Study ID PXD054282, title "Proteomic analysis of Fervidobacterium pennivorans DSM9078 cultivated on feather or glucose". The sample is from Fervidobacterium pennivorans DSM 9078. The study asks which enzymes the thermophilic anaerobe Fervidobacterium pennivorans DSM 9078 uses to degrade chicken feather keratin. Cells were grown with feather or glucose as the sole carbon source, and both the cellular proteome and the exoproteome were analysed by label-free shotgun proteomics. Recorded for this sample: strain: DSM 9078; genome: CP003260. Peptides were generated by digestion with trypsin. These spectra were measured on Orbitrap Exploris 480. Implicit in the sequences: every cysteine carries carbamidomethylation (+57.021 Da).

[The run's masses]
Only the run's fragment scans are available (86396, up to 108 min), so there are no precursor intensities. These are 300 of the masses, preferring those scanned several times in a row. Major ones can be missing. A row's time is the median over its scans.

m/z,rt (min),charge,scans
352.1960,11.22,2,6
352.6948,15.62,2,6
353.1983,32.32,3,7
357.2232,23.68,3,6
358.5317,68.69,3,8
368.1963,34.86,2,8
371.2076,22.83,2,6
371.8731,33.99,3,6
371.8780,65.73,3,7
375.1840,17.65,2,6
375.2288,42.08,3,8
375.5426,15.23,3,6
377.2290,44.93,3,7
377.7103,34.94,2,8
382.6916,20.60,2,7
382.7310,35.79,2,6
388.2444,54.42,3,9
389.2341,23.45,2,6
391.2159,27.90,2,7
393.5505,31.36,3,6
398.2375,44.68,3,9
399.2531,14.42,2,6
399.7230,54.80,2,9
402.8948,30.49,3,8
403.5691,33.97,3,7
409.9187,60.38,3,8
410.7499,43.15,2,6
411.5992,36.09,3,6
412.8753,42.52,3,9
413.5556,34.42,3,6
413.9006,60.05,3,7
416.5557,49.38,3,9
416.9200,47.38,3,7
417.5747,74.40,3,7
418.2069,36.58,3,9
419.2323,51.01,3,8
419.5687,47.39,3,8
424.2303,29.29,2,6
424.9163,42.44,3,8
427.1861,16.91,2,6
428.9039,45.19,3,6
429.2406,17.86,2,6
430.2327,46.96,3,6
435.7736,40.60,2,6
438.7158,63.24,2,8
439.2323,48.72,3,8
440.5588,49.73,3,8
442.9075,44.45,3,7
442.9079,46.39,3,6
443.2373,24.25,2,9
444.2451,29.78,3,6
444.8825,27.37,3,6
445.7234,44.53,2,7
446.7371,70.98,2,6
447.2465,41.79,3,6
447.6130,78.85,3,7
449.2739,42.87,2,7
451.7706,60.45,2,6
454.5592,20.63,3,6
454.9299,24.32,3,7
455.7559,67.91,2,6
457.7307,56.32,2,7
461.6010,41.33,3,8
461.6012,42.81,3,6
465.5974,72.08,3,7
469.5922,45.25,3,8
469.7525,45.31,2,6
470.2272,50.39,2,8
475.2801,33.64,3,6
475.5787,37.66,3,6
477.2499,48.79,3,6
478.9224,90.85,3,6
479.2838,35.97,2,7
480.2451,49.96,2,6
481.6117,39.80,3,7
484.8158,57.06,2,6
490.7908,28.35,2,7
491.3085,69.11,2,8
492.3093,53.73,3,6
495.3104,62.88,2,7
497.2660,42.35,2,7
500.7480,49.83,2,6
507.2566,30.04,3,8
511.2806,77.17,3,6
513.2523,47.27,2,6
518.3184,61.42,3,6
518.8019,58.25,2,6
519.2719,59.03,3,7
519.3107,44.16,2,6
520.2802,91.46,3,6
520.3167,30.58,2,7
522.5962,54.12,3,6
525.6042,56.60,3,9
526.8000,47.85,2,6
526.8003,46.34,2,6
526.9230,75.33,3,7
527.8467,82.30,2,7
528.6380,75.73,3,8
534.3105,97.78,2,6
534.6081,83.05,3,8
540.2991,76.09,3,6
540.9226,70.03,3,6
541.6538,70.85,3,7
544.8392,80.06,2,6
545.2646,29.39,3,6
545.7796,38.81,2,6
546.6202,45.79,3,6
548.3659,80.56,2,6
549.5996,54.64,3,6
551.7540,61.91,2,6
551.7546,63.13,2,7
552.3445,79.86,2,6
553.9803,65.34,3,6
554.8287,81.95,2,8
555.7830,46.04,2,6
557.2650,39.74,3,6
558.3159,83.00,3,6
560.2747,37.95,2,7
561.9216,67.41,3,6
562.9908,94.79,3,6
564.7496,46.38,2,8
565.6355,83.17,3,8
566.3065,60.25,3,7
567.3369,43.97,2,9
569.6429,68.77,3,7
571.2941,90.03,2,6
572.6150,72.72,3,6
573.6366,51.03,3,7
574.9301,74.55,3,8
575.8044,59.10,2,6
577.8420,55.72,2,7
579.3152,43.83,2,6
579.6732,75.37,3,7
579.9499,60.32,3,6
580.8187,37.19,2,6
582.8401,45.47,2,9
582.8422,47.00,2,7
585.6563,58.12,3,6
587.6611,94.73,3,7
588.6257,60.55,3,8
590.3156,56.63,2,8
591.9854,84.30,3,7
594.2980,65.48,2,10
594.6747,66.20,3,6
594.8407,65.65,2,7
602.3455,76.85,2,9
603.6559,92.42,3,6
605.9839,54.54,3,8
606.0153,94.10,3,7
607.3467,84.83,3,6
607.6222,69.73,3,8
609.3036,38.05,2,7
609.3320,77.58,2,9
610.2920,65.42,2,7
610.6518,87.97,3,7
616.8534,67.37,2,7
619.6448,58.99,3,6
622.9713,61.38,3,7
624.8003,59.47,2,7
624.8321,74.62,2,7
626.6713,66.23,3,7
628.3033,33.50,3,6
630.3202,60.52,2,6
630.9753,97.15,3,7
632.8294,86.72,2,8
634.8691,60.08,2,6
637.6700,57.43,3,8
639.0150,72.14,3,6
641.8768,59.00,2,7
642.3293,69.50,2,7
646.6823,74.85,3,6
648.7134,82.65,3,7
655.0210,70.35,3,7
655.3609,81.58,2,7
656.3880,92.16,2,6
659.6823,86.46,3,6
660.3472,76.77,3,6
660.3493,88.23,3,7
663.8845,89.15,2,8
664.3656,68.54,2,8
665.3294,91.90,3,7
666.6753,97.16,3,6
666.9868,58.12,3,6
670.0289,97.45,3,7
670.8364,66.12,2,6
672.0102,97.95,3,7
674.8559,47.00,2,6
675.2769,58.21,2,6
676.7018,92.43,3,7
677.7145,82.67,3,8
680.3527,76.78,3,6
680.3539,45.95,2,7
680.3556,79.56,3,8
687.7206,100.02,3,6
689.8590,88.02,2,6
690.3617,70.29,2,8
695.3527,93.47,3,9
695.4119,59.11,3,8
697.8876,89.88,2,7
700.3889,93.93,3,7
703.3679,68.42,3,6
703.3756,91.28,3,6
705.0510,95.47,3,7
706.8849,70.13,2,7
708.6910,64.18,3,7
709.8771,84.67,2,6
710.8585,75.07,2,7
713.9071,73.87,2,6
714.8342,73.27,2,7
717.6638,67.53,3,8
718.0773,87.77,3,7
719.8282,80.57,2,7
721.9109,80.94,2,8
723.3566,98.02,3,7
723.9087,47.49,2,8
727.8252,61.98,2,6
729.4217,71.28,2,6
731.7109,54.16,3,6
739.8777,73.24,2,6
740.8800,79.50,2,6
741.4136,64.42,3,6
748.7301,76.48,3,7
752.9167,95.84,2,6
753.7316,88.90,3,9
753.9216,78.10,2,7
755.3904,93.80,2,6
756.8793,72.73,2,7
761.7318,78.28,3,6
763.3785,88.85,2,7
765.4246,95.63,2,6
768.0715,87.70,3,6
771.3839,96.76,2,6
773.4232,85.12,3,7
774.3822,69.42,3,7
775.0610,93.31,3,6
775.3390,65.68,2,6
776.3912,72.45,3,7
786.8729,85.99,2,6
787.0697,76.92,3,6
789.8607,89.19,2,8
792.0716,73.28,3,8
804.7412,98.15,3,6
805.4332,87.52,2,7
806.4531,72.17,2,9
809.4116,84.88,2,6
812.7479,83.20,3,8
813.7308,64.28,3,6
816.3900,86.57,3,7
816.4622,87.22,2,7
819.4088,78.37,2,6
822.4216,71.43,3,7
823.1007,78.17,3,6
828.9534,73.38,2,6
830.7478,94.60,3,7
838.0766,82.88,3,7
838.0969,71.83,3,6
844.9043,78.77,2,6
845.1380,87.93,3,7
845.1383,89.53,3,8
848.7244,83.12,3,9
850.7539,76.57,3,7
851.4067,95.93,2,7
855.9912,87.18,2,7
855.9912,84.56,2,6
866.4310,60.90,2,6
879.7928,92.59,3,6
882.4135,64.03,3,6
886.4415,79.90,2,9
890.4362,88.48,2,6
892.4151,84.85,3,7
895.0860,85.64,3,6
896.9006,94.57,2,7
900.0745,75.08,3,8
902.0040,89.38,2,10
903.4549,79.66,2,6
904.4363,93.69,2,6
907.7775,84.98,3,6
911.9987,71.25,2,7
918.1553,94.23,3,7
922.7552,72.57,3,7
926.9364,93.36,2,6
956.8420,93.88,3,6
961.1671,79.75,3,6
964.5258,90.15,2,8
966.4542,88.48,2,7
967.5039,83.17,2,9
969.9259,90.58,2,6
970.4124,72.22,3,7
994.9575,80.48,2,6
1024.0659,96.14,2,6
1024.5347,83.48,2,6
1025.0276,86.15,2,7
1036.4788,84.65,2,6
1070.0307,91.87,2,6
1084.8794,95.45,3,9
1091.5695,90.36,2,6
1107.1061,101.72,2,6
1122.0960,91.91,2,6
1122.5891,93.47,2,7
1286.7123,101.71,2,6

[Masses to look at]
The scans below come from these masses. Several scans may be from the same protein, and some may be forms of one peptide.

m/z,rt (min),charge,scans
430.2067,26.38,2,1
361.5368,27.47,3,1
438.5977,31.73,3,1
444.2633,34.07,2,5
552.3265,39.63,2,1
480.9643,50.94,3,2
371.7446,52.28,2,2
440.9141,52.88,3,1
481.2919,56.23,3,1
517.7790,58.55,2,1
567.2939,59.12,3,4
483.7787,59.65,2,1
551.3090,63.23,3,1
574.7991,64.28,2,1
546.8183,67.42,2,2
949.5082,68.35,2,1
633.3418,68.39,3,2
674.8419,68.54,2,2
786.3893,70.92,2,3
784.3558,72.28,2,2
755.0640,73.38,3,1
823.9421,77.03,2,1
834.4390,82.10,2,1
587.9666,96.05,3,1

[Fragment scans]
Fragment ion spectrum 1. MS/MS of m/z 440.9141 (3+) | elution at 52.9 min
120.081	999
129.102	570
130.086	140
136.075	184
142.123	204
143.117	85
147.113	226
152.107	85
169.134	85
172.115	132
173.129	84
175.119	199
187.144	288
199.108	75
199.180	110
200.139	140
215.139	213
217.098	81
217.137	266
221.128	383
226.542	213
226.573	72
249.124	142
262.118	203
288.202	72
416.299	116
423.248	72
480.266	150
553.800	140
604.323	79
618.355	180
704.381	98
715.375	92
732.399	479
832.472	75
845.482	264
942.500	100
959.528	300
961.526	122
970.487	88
Assignments: 175.119 = y1; 288.202 = y2; 416.299 = y3; 618.355 = y5; 732.399 = y6; 845.482 = y7; 423.248 = y7^2; 959.528 = y8; 480.266 = y8^2; 553.800 = y9^2; 604.323 = y10^2; 215.139 = b2; 200.139 = y3-NH3^2; 715.375 = y6-NH3; 942.500 = y8-NH3; 187.144 = a2; 221.128 = int. TF-CO; 249.124 = int. TF; 262.118 = int. FN; 120.081 = imm(F)
Peptide: LTFNLNSDKLR - 0.99
Protein: Permease (Ferpe_0398, H9UAJ5)

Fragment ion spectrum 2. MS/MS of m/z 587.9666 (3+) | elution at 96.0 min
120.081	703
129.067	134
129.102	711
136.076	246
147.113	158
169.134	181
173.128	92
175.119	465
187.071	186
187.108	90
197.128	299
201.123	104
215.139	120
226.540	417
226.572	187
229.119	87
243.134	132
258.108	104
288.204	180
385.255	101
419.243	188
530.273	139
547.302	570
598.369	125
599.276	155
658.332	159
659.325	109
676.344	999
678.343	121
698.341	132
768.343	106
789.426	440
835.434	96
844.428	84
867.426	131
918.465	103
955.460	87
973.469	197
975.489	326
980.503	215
Assignments: 175.119 = y1; 288.204 = y2; 419.243 = y3; 547.302 = y4; 676.344 = y5; 789.426 = y6; 918.465 = y7; 975.489 = y8; 844.428 = b8; 973.469 = b9; 530.273 = y4-NH3; 658.332 = y5-H2O; 659.325 = y5-NH3; 678.343 = y12-H2O^2; 599.276 = b5-H2O; 955.460 = b9-H2O; 129.067 = int. AG; 187.071 = int. GE; 201.123 = int. LD-CO; 215.139 = int. EI-CO; 229.119 = int. LD; 243.134 = int. EI; 258.108 = int. EQ
Peptide: EMKLDVAGEIEQMLR - 0.99
Protein: Permease (Ferpe_0398, H9UAJ5)

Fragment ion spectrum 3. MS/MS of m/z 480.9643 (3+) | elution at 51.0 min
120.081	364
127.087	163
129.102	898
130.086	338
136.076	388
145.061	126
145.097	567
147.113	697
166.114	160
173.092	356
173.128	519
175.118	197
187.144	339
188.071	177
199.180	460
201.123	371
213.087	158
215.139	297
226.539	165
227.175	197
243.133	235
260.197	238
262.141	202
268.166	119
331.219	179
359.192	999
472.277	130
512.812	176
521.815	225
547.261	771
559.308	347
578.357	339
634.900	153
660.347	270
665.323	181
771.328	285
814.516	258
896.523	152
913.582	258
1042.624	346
Assignments: 147.113 = y1; 260.197 = y2; 187.144 = y3^2; 814.516 = y7; 913.582 = y8; 1042.624 = y9; 521.815 = y9^2; 578.357 = y10^2; 634.900 = y11^2; 173.092 = b2; 129.102 = y1-H2O; 130.086 = y1-NH3; 512.812 = y9-H2O^2; 268.166 = b3-H2O; 145.097 = a2
Peptide: ATLIEVNKQAILK - 0.99
Protein: 2-oxoacid:ferredoxin oxidoreductase, gamma subunit (Ferpe_0351, H9UAE9)

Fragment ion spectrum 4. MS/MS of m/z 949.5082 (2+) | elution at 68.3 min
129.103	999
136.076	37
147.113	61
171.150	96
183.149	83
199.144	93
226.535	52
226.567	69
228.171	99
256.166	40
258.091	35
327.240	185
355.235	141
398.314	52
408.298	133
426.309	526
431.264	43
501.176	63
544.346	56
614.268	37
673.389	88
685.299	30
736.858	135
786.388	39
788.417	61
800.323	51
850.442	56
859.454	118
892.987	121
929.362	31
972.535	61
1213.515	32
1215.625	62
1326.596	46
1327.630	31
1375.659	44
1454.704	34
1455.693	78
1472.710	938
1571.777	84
Assignments: 147.113 = y1; 431.264 = y4; 544.346 = y5; 673.389 = y6; 788.417 = y7; 859.454 = y8; 972.535 = y9; 1215.625 = y11; 1375.659 = y12; 1472.710 = y13; 736.858 = y13^2; 1571.777 = y14; 786.388 = y14^2; 850.442 = y15^2; 199.144 = b2; 327.240 = b3; 426.309 = b4; 129.103 = y1-H2O; 1454.704 = y13-H2O; 1455.693 = y13-NH3; 408.298 = b4-H2O; 171.150 = a2; 398.314 = a4; 228.171 = int. VK; 258.091 = int. PC; 501.176 = int. PCNE; 685.299 = int. PCNEIA
Peptide: VVKVPCNEIADELGNLK - 0.99
Protein: 2-oxoacid:ferredoxin oxidoreductase, gamma subunit (Ferpe_0351, H9UAE9)

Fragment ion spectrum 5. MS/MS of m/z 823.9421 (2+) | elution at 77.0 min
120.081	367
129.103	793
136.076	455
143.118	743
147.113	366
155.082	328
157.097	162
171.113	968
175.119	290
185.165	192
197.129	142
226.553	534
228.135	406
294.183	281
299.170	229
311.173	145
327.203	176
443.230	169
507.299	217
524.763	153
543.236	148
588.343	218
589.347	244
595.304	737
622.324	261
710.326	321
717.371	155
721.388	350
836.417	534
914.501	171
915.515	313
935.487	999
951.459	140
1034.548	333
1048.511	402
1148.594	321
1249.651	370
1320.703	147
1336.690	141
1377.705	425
Assignments: 147.113 = y1; 294.183 = y2; 507.299 = y4; 622.324 = y5; 721.388 = y6; 836.417 = y7; 935.487 = y8; 1034.548 = y9; 1148.594 = y10; 1249.651 = y11; 1320.703 = y12; 1377.705 = y13; 171.113 = b2; 327.203 = b4; 129.103 = y1-H2O; 1336.690 = b14-NH3; 143.118 = a2; 157.097 = int. VG; 228.135 = int. VGA; 120.081 = imm(F)
Peptide: AVVGATNVVDVDNVFK - 0.99
Protein: 2-oxoacid:ferredoxin oxidoreductase, gamma subunit (Ferpe_0351, H9UAE9)

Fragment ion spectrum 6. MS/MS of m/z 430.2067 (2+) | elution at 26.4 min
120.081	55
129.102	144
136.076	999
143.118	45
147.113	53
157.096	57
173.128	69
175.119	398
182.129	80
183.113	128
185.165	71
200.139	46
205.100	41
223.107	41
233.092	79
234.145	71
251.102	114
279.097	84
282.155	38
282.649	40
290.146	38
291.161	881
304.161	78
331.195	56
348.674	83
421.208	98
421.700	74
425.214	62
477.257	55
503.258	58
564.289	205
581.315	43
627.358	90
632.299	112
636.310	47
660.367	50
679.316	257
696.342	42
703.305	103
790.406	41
Assignments: nothing assigned
Peptide: unknown

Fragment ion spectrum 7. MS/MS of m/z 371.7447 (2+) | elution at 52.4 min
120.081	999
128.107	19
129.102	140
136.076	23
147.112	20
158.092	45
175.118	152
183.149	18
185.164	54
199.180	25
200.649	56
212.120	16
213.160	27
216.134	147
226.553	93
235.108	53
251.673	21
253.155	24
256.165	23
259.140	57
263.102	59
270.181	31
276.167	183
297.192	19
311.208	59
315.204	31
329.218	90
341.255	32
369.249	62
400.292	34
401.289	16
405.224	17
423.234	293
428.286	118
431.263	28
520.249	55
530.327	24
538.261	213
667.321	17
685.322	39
Assignments: nothing assigned
Peptide: unknown

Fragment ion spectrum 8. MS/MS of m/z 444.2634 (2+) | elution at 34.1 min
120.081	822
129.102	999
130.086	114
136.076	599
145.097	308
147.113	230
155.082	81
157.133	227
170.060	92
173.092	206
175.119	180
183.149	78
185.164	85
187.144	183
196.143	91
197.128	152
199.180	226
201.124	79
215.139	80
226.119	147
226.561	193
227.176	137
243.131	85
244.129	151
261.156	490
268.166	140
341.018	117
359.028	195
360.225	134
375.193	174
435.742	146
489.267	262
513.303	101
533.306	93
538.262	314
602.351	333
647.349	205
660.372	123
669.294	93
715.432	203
Relative to scan 3, the neutral mass is about 553.36 Da lighter. Recurring here: that scan's b2 and y1. Shifted by that mass: that scan's y7 to 261.156 (y2 here), y8 to 360.225 (y3 here), y9 to 489.267 (y4 here).
Assignments: 147.113 = y1; 261.156 = y2; 360.225 = y3; 489.267 = y4; 602.351 = y5; 715.432 = y6; 173.092 = b2; 129.102 = y1-H2O; 130.086 = y1-NH3; 244.129 = y2-NH3; 155.082 = b2-H2O; 268.166 = b3-H2O; 145.097 = a2
Peptide: ATLIEVNK - 0.99
Protein: 2-oxoacid:ferredoxin oxidoreductase, gamma subunit (Ferpe_0351, H9UAE9)

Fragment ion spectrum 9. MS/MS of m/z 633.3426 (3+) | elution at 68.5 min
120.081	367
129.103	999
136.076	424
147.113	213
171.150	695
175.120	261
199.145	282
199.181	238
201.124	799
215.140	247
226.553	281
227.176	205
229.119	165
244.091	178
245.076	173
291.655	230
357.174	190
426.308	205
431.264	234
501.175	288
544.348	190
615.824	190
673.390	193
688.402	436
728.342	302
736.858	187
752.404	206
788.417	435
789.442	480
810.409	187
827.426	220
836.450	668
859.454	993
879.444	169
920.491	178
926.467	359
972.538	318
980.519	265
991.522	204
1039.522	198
The same neutral mass as scan 4, in a different charge state and at about the same time. The peaks in common include that scan's y1, y4, y5, y6, y7, y8, y9 and y13^2.
Assignments: 147.113 = y1; 431.264 = y4; 544.348 = y5; 673.390 = y6; 788.417 = y7; 859.454 = y8; 972.538 = y9; 736.858 = y13^2; 199.145 = b2; 426.308 = b4; 129.103 = y1-H2O; 728.342 = y13-NH3^2; 171.150 = a2; 501.175 = int. PCNE
Peptide: VVKVPCNEIADELGNLK - 0.99
Protein: 2-oxoacid:ferredoxin oxidoreductase, gamma subunit (Ferpe_0351, H9UAE9)

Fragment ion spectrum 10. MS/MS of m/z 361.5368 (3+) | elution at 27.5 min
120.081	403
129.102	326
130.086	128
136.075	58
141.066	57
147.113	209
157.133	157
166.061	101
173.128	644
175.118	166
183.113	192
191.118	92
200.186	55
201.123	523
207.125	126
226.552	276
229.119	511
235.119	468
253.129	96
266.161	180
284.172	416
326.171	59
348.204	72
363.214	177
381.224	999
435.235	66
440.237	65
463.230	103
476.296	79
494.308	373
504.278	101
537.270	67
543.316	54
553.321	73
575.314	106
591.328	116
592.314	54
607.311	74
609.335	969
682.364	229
Assignments: 175.118 = y1; 440.237 = y3; 553.321 = y4; 682.364 = y5; 201.123 = b2; 183.113 = b2-H2O; 173.128 = a2
Peptide: SLTVELHQR - 0.99
Protein: Permease (Ferpe_0398, H9UAJ5)

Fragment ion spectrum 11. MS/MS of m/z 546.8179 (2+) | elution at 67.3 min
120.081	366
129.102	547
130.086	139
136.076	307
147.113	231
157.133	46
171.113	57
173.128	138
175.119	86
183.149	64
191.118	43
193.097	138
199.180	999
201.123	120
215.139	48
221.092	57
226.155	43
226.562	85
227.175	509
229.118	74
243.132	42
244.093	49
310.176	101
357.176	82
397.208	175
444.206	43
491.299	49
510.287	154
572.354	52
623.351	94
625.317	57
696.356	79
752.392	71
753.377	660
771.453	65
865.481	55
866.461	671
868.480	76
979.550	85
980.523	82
Assignments: 147.113 = y1; 310.176 = y2; 397.208 = y3; 510.287 = y4; 625.317 = y5; 696.356 = y6; 753.377 = y7; 866.461 = y8; 979.550 = y9; 227.175 = b2; 129.102 = y1-H2O; 130.086 = y1-NH3; 199.180 = a2; 171.113 = int. IG; 173.128 = int. LS-CO; 201.123 = int. LS; 229.118 = int. DL; 244.093 = int. GAD; 357.176 = int. IGAD; 136.076 = imm(Y)
Peptide: LLIGADLSYK - 0.99
Protein: Permease (Ferpe_0398, H9UAJ5)

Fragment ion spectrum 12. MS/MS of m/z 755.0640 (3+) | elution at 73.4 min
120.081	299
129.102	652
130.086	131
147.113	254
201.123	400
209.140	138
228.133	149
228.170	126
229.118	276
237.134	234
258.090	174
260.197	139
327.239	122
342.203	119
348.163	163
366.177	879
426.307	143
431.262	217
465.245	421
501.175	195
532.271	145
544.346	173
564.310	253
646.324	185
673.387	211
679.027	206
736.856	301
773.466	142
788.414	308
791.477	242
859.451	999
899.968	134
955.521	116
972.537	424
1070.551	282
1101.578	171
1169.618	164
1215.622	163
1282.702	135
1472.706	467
Compared with scan 9, the neutral mass is about 365.16 Da heavier. The peaks in common include scan 9's y1, y4, y5, y6, y7, y8, y9 and y13^2. Shifted by that mass: that scan's b2 to 564.310 (b5 here), b4 to 791.477 (b7 here).
Assignments: 147.113 = y1; 260.197 = y2; 431.262 = y4; 544.346 = y5; 673.387 = y6; 788.414 = y7; 859.451 = y8; 972.537 = y9; 1101.578 = y10; 1215.622 = y11; 1472.706 = y13; 736.856 = y13^2; 899.968 = y16^2; 679.027 = y18^3; 229.118 = b2; 366.177 = b3; 465.245 = b4; 564.310 = b5; 791.477 = b7; 646.324 = b11^2; 129.102 = y1-H2O; 130.086 = y1-NH3; 348.163 = b3-H2O; 773.466 = b7-H2O; 201.123 = a2; 209.140 = int. HV-CO; 228.133 = int. NL; 228.170 = int. VK; 237.134 = int. HV; 258.090 = int. PC; 327.239 = int. VVK; 426.307 = int. VVKV; 501.175 = int. PCNE
Peptide: DIHVVKVPCNEIADELGNLK - 0.99
Protein: 2-oxoacid:ferredoxin oxidoreductase, gamma subunit (Ferpe_0351, H9UAE9)

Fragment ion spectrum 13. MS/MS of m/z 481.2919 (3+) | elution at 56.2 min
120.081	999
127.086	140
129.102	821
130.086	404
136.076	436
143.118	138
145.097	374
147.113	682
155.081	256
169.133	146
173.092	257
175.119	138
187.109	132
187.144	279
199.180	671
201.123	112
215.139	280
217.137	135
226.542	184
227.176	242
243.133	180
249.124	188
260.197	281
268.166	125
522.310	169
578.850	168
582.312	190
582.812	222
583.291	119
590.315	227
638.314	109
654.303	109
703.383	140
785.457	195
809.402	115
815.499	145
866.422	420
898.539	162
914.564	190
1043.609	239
Assignments: 147.113 = y1; 260.197 = y2; 187.144 = y3^2; 815.499 = y7; 914.564 = y8; 1043.609 = y9; 522.310 = y9^2; 578.850 = y10^2; 173.092 = b2; 129.102 = y1-H2O; 130.086 = y1-NH3; 155.081 = b2-H2O; 268.166 = b3-H2O; 145.097 = a2
Peptide: ATLIEVN[Deamidated]KQAILK - 0.50 / ATLIEVNKQ[Deamidated]AILK - 0.50
The site of the modification is ambiguous.
Protein: 2-oxoacid:ferredoxin oxidoreductase, gamma subunit (Ferpe_0351, H9UAE9)

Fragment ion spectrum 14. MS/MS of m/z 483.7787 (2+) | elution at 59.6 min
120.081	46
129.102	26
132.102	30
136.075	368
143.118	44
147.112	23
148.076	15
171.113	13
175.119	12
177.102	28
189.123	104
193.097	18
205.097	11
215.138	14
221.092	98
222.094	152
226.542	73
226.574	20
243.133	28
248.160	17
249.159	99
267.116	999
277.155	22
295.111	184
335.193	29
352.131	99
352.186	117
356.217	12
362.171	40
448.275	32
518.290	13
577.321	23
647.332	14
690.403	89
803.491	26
Assignments: 147.112 = y1; 248.160 = y2; 335.193 = y3; 448.275 = y4; 577.321 = y5; 690.403 = y6; 803.491 = y7; 277.155 = b2; 129.102 = y1-H2O; 249.159 = a2; 356.217 = int. LLE; 136.075 = imm(Y)
Peptide: YLLELSTK - 0.98
Protein: Permease (Ferpe_0398, H9UAJ5)

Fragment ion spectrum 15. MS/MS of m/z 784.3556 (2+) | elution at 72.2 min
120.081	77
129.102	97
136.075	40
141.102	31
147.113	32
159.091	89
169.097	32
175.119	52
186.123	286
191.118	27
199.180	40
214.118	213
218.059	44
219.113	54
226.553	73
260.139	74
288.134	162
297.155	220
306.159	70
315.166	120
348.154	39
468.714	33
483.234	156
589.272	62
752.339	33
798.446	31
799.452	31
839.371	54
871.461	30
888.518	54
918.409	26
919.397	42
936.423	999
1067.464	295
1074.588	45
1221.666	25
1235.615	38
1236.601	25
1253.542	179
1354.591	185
Assignments: 175.119 = y1; 306.159 = y2; 589.272 = y5; 752.339 = y6; 839.371 = y7; 936.423 = y8; 468.714 = y8^2; 1067.464 = y9; 1253.542 = y10; 1354.591 = y11; 214.118 = b2; 315.166 = b3; 918.409 = y8-H2O; 919.397 = y8-NH3; 297.155 = b3-H2O; 483.234 = b4-H2O; 186.123 = a2; 260.139 = int. TW-CO; 288.134 = int. TW; 136.075 = imm(Y); 159.091 = imm(W)
Peptide: NVTWMPSYGPEMR - 0.99
Protein: 2-oxoacid:ferredoxin oxidoreductase, gamma subunit (Ferpe_0351, H9UAE9)
Looks chimeric with: FAEFWTVDAINKK (2+, m/z 784.91): 147.113 = y1; 219.113 = b2; 348.154 = b3; 888.518 = y8; 1074.588 = y9; 1221.666 = y10

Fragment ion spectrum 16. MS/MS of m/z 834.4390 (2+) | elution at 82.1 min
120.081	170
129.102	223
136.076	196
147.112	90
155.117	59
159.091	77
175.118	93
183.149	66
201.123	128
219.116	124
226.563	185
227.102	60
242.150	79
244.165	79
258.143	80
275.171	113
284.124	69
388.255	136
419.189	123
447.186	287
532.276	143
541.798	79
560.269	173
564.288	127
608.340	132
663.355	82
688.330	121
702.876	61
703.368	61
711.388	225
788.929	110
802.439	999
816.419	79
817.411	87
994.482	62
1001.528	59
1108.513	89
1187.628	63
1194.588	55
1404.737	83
Assignments: nothing assigned
Peptide: no peptide assigned

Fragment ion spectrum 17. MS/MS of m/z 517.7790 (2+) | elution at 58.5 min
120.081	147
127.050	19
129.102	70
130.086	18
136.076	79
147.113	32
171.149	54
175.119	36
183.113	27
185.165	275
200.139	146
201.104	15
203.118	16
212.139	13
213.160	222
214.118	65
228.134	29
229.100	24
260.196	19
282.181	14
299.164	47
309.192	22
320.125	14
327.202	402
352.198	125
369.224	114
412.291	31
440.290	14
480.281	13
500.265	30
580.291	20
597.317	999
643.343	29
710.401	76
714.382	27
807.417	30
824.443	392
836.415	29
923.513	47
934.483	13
Assignments: 147.113 = y1; 836.415 = y7; 129.102 = y1-H2O; 130.086 = y1-NH3; 352.198 = y6-H2O^2; 171.149 = a2; 120.081 = imm(F)
Peptide: VVDVDNVFK - 0.40 / none of these - 0.60
Protein: 2-oxoacid:ferredoxin oxidoreductase, gamma subunit (Ferpe_0351, H9UAE9), if the peptide is right

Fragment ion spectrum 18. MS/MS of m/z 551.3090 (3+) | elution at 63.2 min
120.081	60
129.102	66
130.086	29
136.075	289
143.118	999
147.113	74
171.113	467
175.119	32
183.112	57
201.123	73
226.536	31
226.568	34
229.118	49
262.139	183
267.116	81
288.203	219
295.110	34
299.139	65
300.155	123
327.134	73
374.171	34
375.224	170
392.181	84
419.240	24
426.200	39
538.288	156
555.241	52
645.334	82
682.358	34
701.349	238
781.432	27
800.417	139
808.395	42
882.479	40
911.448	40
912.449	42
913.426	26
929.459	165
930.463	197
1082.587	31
Assignments: 175.119 = y1; 682.358 = y5; 781.432 = y6; 882.479 = y7; 1082.587 = y9; 171.113 = b2; 143.118 = a2
Peptide: LGINTASLTVELHQR - 0.90
Protein: Permease (Ferpe_0398, H9UAJ5)

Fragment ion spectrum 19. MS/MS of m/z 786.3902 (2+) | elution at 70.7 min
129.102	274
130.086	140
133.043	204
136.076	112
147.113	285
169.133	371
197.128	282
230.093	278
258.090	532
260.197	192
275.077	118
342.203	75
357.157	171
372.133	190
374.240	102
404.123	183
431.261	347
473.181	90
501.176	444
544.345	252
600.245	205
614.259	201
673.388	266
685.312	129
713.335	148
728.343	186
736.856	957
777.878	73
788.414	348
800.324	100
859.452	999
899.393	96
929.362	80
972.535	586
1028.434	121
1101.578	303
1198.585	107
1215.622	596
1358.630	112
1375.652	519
Against scan 4, this peptide measures about 326.24 Da lighter. Shared peaks include scan 4's y5, y6, y7, y8, y9, y11, y12 and y13^2.
Assignments: 147.113 = y1; 260.197 = y2; 374.240 = y3; 431.261 = y4; 544.345 = y5; 673.388 = y6; 788.414 = y7; 859.452 = y8; 972.535 = y9; 1101.578 = y10; 1215.622 = y11; 1375.652 = y12; 736.856 = y13^2; 197.128 = b2; 357.157 = b3; 600.245 = b5; 713.335 = b6; 899.393 = b8; 1028.434 = b9; 129.102 = y1-H2O; 130.086 = y1-NH3; 1198.585 = y11-NH3; 1358.630 = y12-NH3; 728.343 = y13-NH3^2; 169.133 = a2; 777.878 = precursor-NH3^2; 230.093 = int. PC-CO; 258.090 = int. PC; 372.133 = int. PCN; 404.123 = int. CNE; 501.176 = int. PCNE; 614.259 = int. PCNEI; 133.043 = imm(C(cam))
Peptide: VPCNEIADELGNLK - 0.99
Protein: 2-oxoacid:ferredoxin oxidoreductase, gamma subunit (Ferpe_0351, H9UAE9)

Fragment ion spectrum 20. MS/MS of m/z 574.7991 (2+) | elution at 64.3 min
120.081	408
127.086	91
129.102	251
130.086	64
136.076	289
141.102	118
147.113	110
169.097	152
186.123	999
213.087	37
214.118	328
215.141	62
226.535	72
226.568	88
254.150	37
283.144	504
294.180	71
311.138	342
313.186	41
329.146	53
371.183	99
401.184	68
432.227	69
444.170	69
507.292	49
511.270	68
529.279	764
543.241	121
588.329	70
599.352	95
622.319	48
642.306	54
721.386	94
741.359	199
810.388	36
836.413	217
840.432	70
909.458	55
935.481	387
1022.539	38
Relative to scan 5, this peptide measures about 498.29 Da lighter. Shared peaks include scan 5's y1, y2, y4, y5, y6, y7 and y8.
Assignments: 147.113 = y1; 294.180 = y2; 507.292 = y4; 622.319 = y5; 721.386 = y6; 836.413 = y7; 935.481 = y8; 214.118 = b2; 313.186 = b3; 642.306 = b6; 129.102 = y1-H2O; 130.086 = y1-NH3; 186.123 = a2; 329.146 = int. VDN; 444.170 = int. DVDN; 120.081 = imm(F)
Peptide: NVVDVDNVFK - 0.99
Protein: 2-oxoacid:ferredoxin oxidoreductase, gamma subunit (Ferpe_0351, H9UAE9)

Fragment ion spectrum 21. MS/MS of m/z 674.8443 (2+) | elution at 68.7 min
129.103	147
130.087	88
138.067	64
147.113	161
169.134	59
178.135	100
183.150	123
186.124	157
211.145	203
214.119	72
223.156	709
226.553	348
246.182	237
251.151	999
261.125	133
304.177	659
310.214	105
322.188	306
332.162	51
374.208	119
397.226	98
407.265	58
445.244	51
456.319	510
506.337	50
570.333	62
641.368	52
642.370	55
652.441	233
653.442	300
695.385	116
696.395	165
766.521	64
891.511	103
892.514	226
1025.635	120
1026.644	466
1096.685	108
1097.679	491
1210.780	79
Assignments: 147.113 = y1; 214.119 = b2; 129.103 = y1-H2O; 130.087 = y1-NH3; 186.124 = a2
Peptide: NVIDSMNLSIDK - 0.35 / VEDYSIAYIFK with an M+1 precursor - 0.20 / none of these - 0.45
Another sequence also explains some of the peaks.
Protein: Permease (Ferpe_0398, H9UAJ5), if the peptide is right
Looks chimeric with: HLAPYLPVPIVK (2+, m/z 673.91): 246.182 = y2; 251.151 = b2; 322.188 = b3; 456.319 = y4; 652.441 = y6; 695.385 = b6; 891.511 = b8; 1025.635 = y9

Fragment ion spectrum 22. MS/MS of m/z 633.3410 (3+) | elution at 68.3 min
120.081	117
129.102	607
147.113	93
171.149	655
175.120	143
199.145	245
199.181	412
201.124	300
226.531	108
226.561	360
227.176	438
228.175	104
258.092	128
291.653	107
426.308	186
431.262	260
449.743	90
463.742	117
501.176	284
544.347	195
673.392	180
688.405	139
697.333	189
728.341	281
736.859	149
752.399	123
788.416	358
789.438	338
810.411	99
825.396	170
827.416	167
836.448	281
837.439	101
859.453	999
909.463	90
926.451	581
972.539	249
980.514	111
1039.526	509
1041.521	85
The same neutral mass as scan 4, in a different charge state and at about the same time. Recurring here: that scan's y1, y4, y5, y6, y7, y8, y9 and y13^2.
Assignments: 147.113 = y1; 431.262 = y4; 544.347 = y5; 673.392 = y6; 788.416 = y7; 859.453 = y8; 972.539 = y9; 736.859 = y13^2; 199.145 = b2; 426.308 = b4; 463.742 = b8^2; 129.102 = y1-H2O; 728.341 = y13-NH3^2; 171.149 = a2; 501.176 = int. PCNE
Peptide: VVKVPCNEIADELGNLK - 0.99
Protein: 2-oxoacid:ferredoxin oxidoreductase, gamma subunit (Ferpe_0351, H9UAE9)

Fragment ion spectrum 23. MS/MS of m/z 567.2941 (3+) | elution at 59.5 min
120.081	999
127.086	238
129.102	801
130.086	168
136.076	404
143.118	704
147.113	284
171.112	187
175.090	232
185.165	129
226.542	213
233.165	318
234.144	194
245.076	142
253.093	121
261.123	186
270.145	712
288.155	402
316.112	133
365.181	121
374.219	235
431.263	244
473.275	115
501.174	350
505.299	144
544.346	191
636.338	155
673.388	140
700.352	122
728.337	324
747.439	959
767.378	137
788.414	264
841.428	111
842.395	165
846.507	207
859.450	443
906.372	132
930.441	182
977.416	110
Against scan 19, the neutral mass is about 128.09 Da heavier. Shared peaks include scan 19's y1, y4, y5, y6, y7 and y8. Moved by the same mass: that scan's b5 to 728.337 (b6 here), b6 to 841.428 (b7 here).
Assignments: 147.113 = y1; 431.263 = y4; 544.346 = y5; 673.388 = y6; 788.414 = y7; 859.450 = y8; 728.337 = b6; 841.428 = b7; 129.102 = y1-H2O; 130.086 = y1-NH3
Peptide: KVPCNEIADELGNLK - 0.99
Protein: 2-oxoacid:ferredoxin oxidoreductase, gamma subunit (Ferpe_0351, H9UAE9)

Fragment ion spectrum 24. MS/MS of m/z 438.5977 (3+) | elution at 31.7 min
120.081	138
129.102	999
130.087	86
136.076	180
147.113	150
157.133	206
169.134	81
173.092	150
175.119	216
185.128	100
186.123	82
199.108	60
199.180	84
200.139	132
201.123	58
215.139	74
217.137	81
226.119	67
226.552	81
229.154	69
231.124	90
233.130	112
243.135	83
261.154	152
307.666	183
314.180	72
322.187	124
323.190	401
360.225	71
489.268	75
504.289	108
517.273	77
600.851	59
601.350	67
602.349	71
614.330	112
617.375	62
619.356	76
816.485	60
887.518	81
Against scan 8, this peptide measures about 426.26 Da heavier. Recurring here: scan 8's y1, y2, y3, y4 and y5.
Assignments: 147.113 = y1; 261.154 = y2; 360.225 = y3; 489.268 = y4; 602.349 = y5; 816.485 = y7; 887.518 = y8; 600.851 = y12^2; 185.128 = b2; 129.102 = y1-H2O; 130.087 = y1-NH3; 157.133 = a2; 314.180 = int. AGGK; 601.350 = y12^2 13C
Peptide: LAGGKATLIEVNK - 0.99
Protein: 2-oxoacid:ferredoxin oxidoreductase, gamma subunit (Ferpe_0351, H9UAE9)

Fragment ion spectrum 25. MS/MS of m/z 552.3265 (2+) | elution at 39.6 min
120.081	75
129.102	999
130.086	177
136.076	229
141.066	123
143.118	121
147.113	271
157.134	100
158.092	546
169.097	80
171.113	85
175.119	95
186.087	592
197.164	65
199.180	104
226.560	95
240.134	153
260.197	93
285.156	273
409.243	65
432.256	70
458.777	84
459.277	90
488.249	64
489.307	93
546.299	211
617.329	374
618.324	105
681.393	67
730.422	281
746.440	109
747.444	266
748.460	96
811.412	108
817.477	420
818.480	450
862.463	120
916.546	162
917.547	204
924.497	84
Assignments: 147.113 = y1; 260.197 = y2; 747.444 = y6; 862.463 = y7; 681.393 = b6; 129.102 = y1-H2O; 130.086 = y1-NH3; 136.076 = imm(Y)
Peptide: KIDPNIYIK - 0.99
Protein: Permease (Ferpe_0398, H9UAJ5)

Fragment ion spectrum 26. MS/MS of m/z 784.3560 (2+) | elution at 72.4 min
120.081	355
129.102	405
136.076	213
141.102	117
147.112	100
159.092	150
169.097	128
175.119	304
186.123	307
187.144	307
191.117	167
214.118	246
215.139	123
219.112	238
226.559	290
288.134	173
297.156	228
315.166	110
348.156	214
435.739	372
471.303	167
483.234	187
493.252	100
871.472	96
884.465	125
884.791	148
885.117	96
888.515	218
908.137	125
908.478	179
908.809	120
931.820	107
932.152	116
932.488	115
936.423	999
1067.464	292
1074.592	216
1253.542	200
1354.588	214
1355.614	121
Same precursor as scan 15 and at about the same time. Recurring here: that scan's b2, b3, y1, y8, y9, y10 and y11.
Assignments: 175.119 = y1; 936.423 = y8; 1067.464 = y9; 1253.542 = y10; 1354.588 = y11; 214.118 = b2; 315.166 = b3; 297.156 = b3-H2O; 483.234 = b4-H2O; 186.123 = a2; 288.134 = int. TW; 348.156 = int. PSY; 136.076 = imm(Y); 159.092 = imm(W)
Peptide: NVTWMPSYGPEMR - 0.90
Protein: 2-oxoacid:ferredoxin oxidoreductase, gamma subunit (Ferpe_0351, H9UAE9)

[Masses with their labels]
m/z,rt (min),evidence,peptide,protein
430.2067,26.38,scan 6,unknown,-
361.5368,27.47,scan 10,SLTVELHQR,Permease (H9UAJ5)
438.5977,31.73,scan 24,LAGGKATLIEVNK,"2-oxoacid:ferredoxin oxidoreductase, gamma subunit (H9UAE9)"
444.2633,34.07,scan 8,ATLIEVNK,"2-oxoacid:ferredoxin oxidoreductase, gamma subunit (H9UAE9)"
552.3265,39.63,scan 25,KIDPNIYIK,Permease (H9UAJ5)
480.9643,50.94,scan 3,ATLIEVNKQAILK,"2-oxoacid:ferredoxin oxidoreductase, gamma subunit (H9UAE9)"
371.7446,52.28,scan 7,unknown,-
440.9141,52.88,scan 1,LTFNLNSDKLR,Permease (H9UAJ5)
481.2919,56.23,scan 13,ATLIEVN[Deamidated]KQAILK (site uncertain),"2-oxoacid:ferredoxin oxidoreductase, gamma subunit (H9UAE9)"
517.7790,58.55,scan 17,VVDVDNVFK (only a guess),"2-oxoacid:ferredoxin oxidoreductase, gamma subunit (H9UAE9), if the peptide is right"
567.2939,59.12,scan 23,KVPCNEIADELGNLK,"2-oxoacid:ferredoxin oxidoreductase, gamma subunit (H9UAE9)"
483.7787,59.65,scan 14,YLLELSTK,Permease (H9UAJ5)
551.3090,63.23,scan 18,LGINTASLTVELHQR,Permease (H9UAJ5)
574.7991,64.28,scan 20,NVVDVDNVFK,"2-oxoacid:ferredoxin oxidoreductase, gamma subunit (H9UAE9)"
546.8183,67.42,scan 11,LLIGADLSYK,Permease (H9UAJ5)
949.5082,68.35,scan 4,VVKVPCNEIADELGNLK,"2-oxoacid:ferredoxin oxidoreductase, gamma subunit (H9UAE9)"
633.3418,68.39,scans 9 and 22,VVKVPCNEIADELGNLK,"2-oxoacid:ferredoxin oxidoreductase, gamma subunit (H9UAE9)"
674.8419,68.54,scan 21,NVIDSMNLSIDK (only a guess),"Permease (H9UAJ5), if the peptide is right"
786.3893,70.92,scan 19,VPCNEIADELGNLK,"2-oxoacid:ferredoxin oxidoreductase, gamma subunit (H9UAE9)"
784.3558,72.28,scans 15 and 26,NVTWMPSYGPEMR,"2-oxoacid:ferredoxin oxidoreductase, gamma subunit (H9UAE9)"
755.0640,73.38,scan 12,DIHVVKVPCNEIADELGNLK,"2-oxoacid:ferredoxin oxidoreductase, gamma subunit (H9UAE9)"
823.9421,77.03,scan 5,AVVGATNVVDVDNVFK,"2-oxoacid:ferredoxin oxidoreductase, gamma subunit (H9UAE9)"
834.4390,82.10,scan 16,unknown,-
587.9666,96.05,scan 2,EMKLDVAGEIEQMLR,Permease (H9UAJ5)

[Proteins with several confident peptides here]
- Scans 1, 2, 10, 11, 14, 18 and 25: 7 peptides of Permease (Ferpe_0398, H9UAJ5). These scans cover residues 224-238, 261-275, 855-865, 1023-1039 and 1065-1074 of its 1114 residues. Scan 21 may belong here too.
- Scans 3, 4, 5, 8, 9, 12, 13, 15, 19, 20, 22, 23, 24 and 26: 10 peptides of 2-oxoacid:ferredoxin oxidoreductase, gamma subunit (Ferpe_0351, H9UAE9). These scans cover residues 32-44, 106-125, 134-149 and 155-172 of its 181 residues. Scan 17 may belong here too.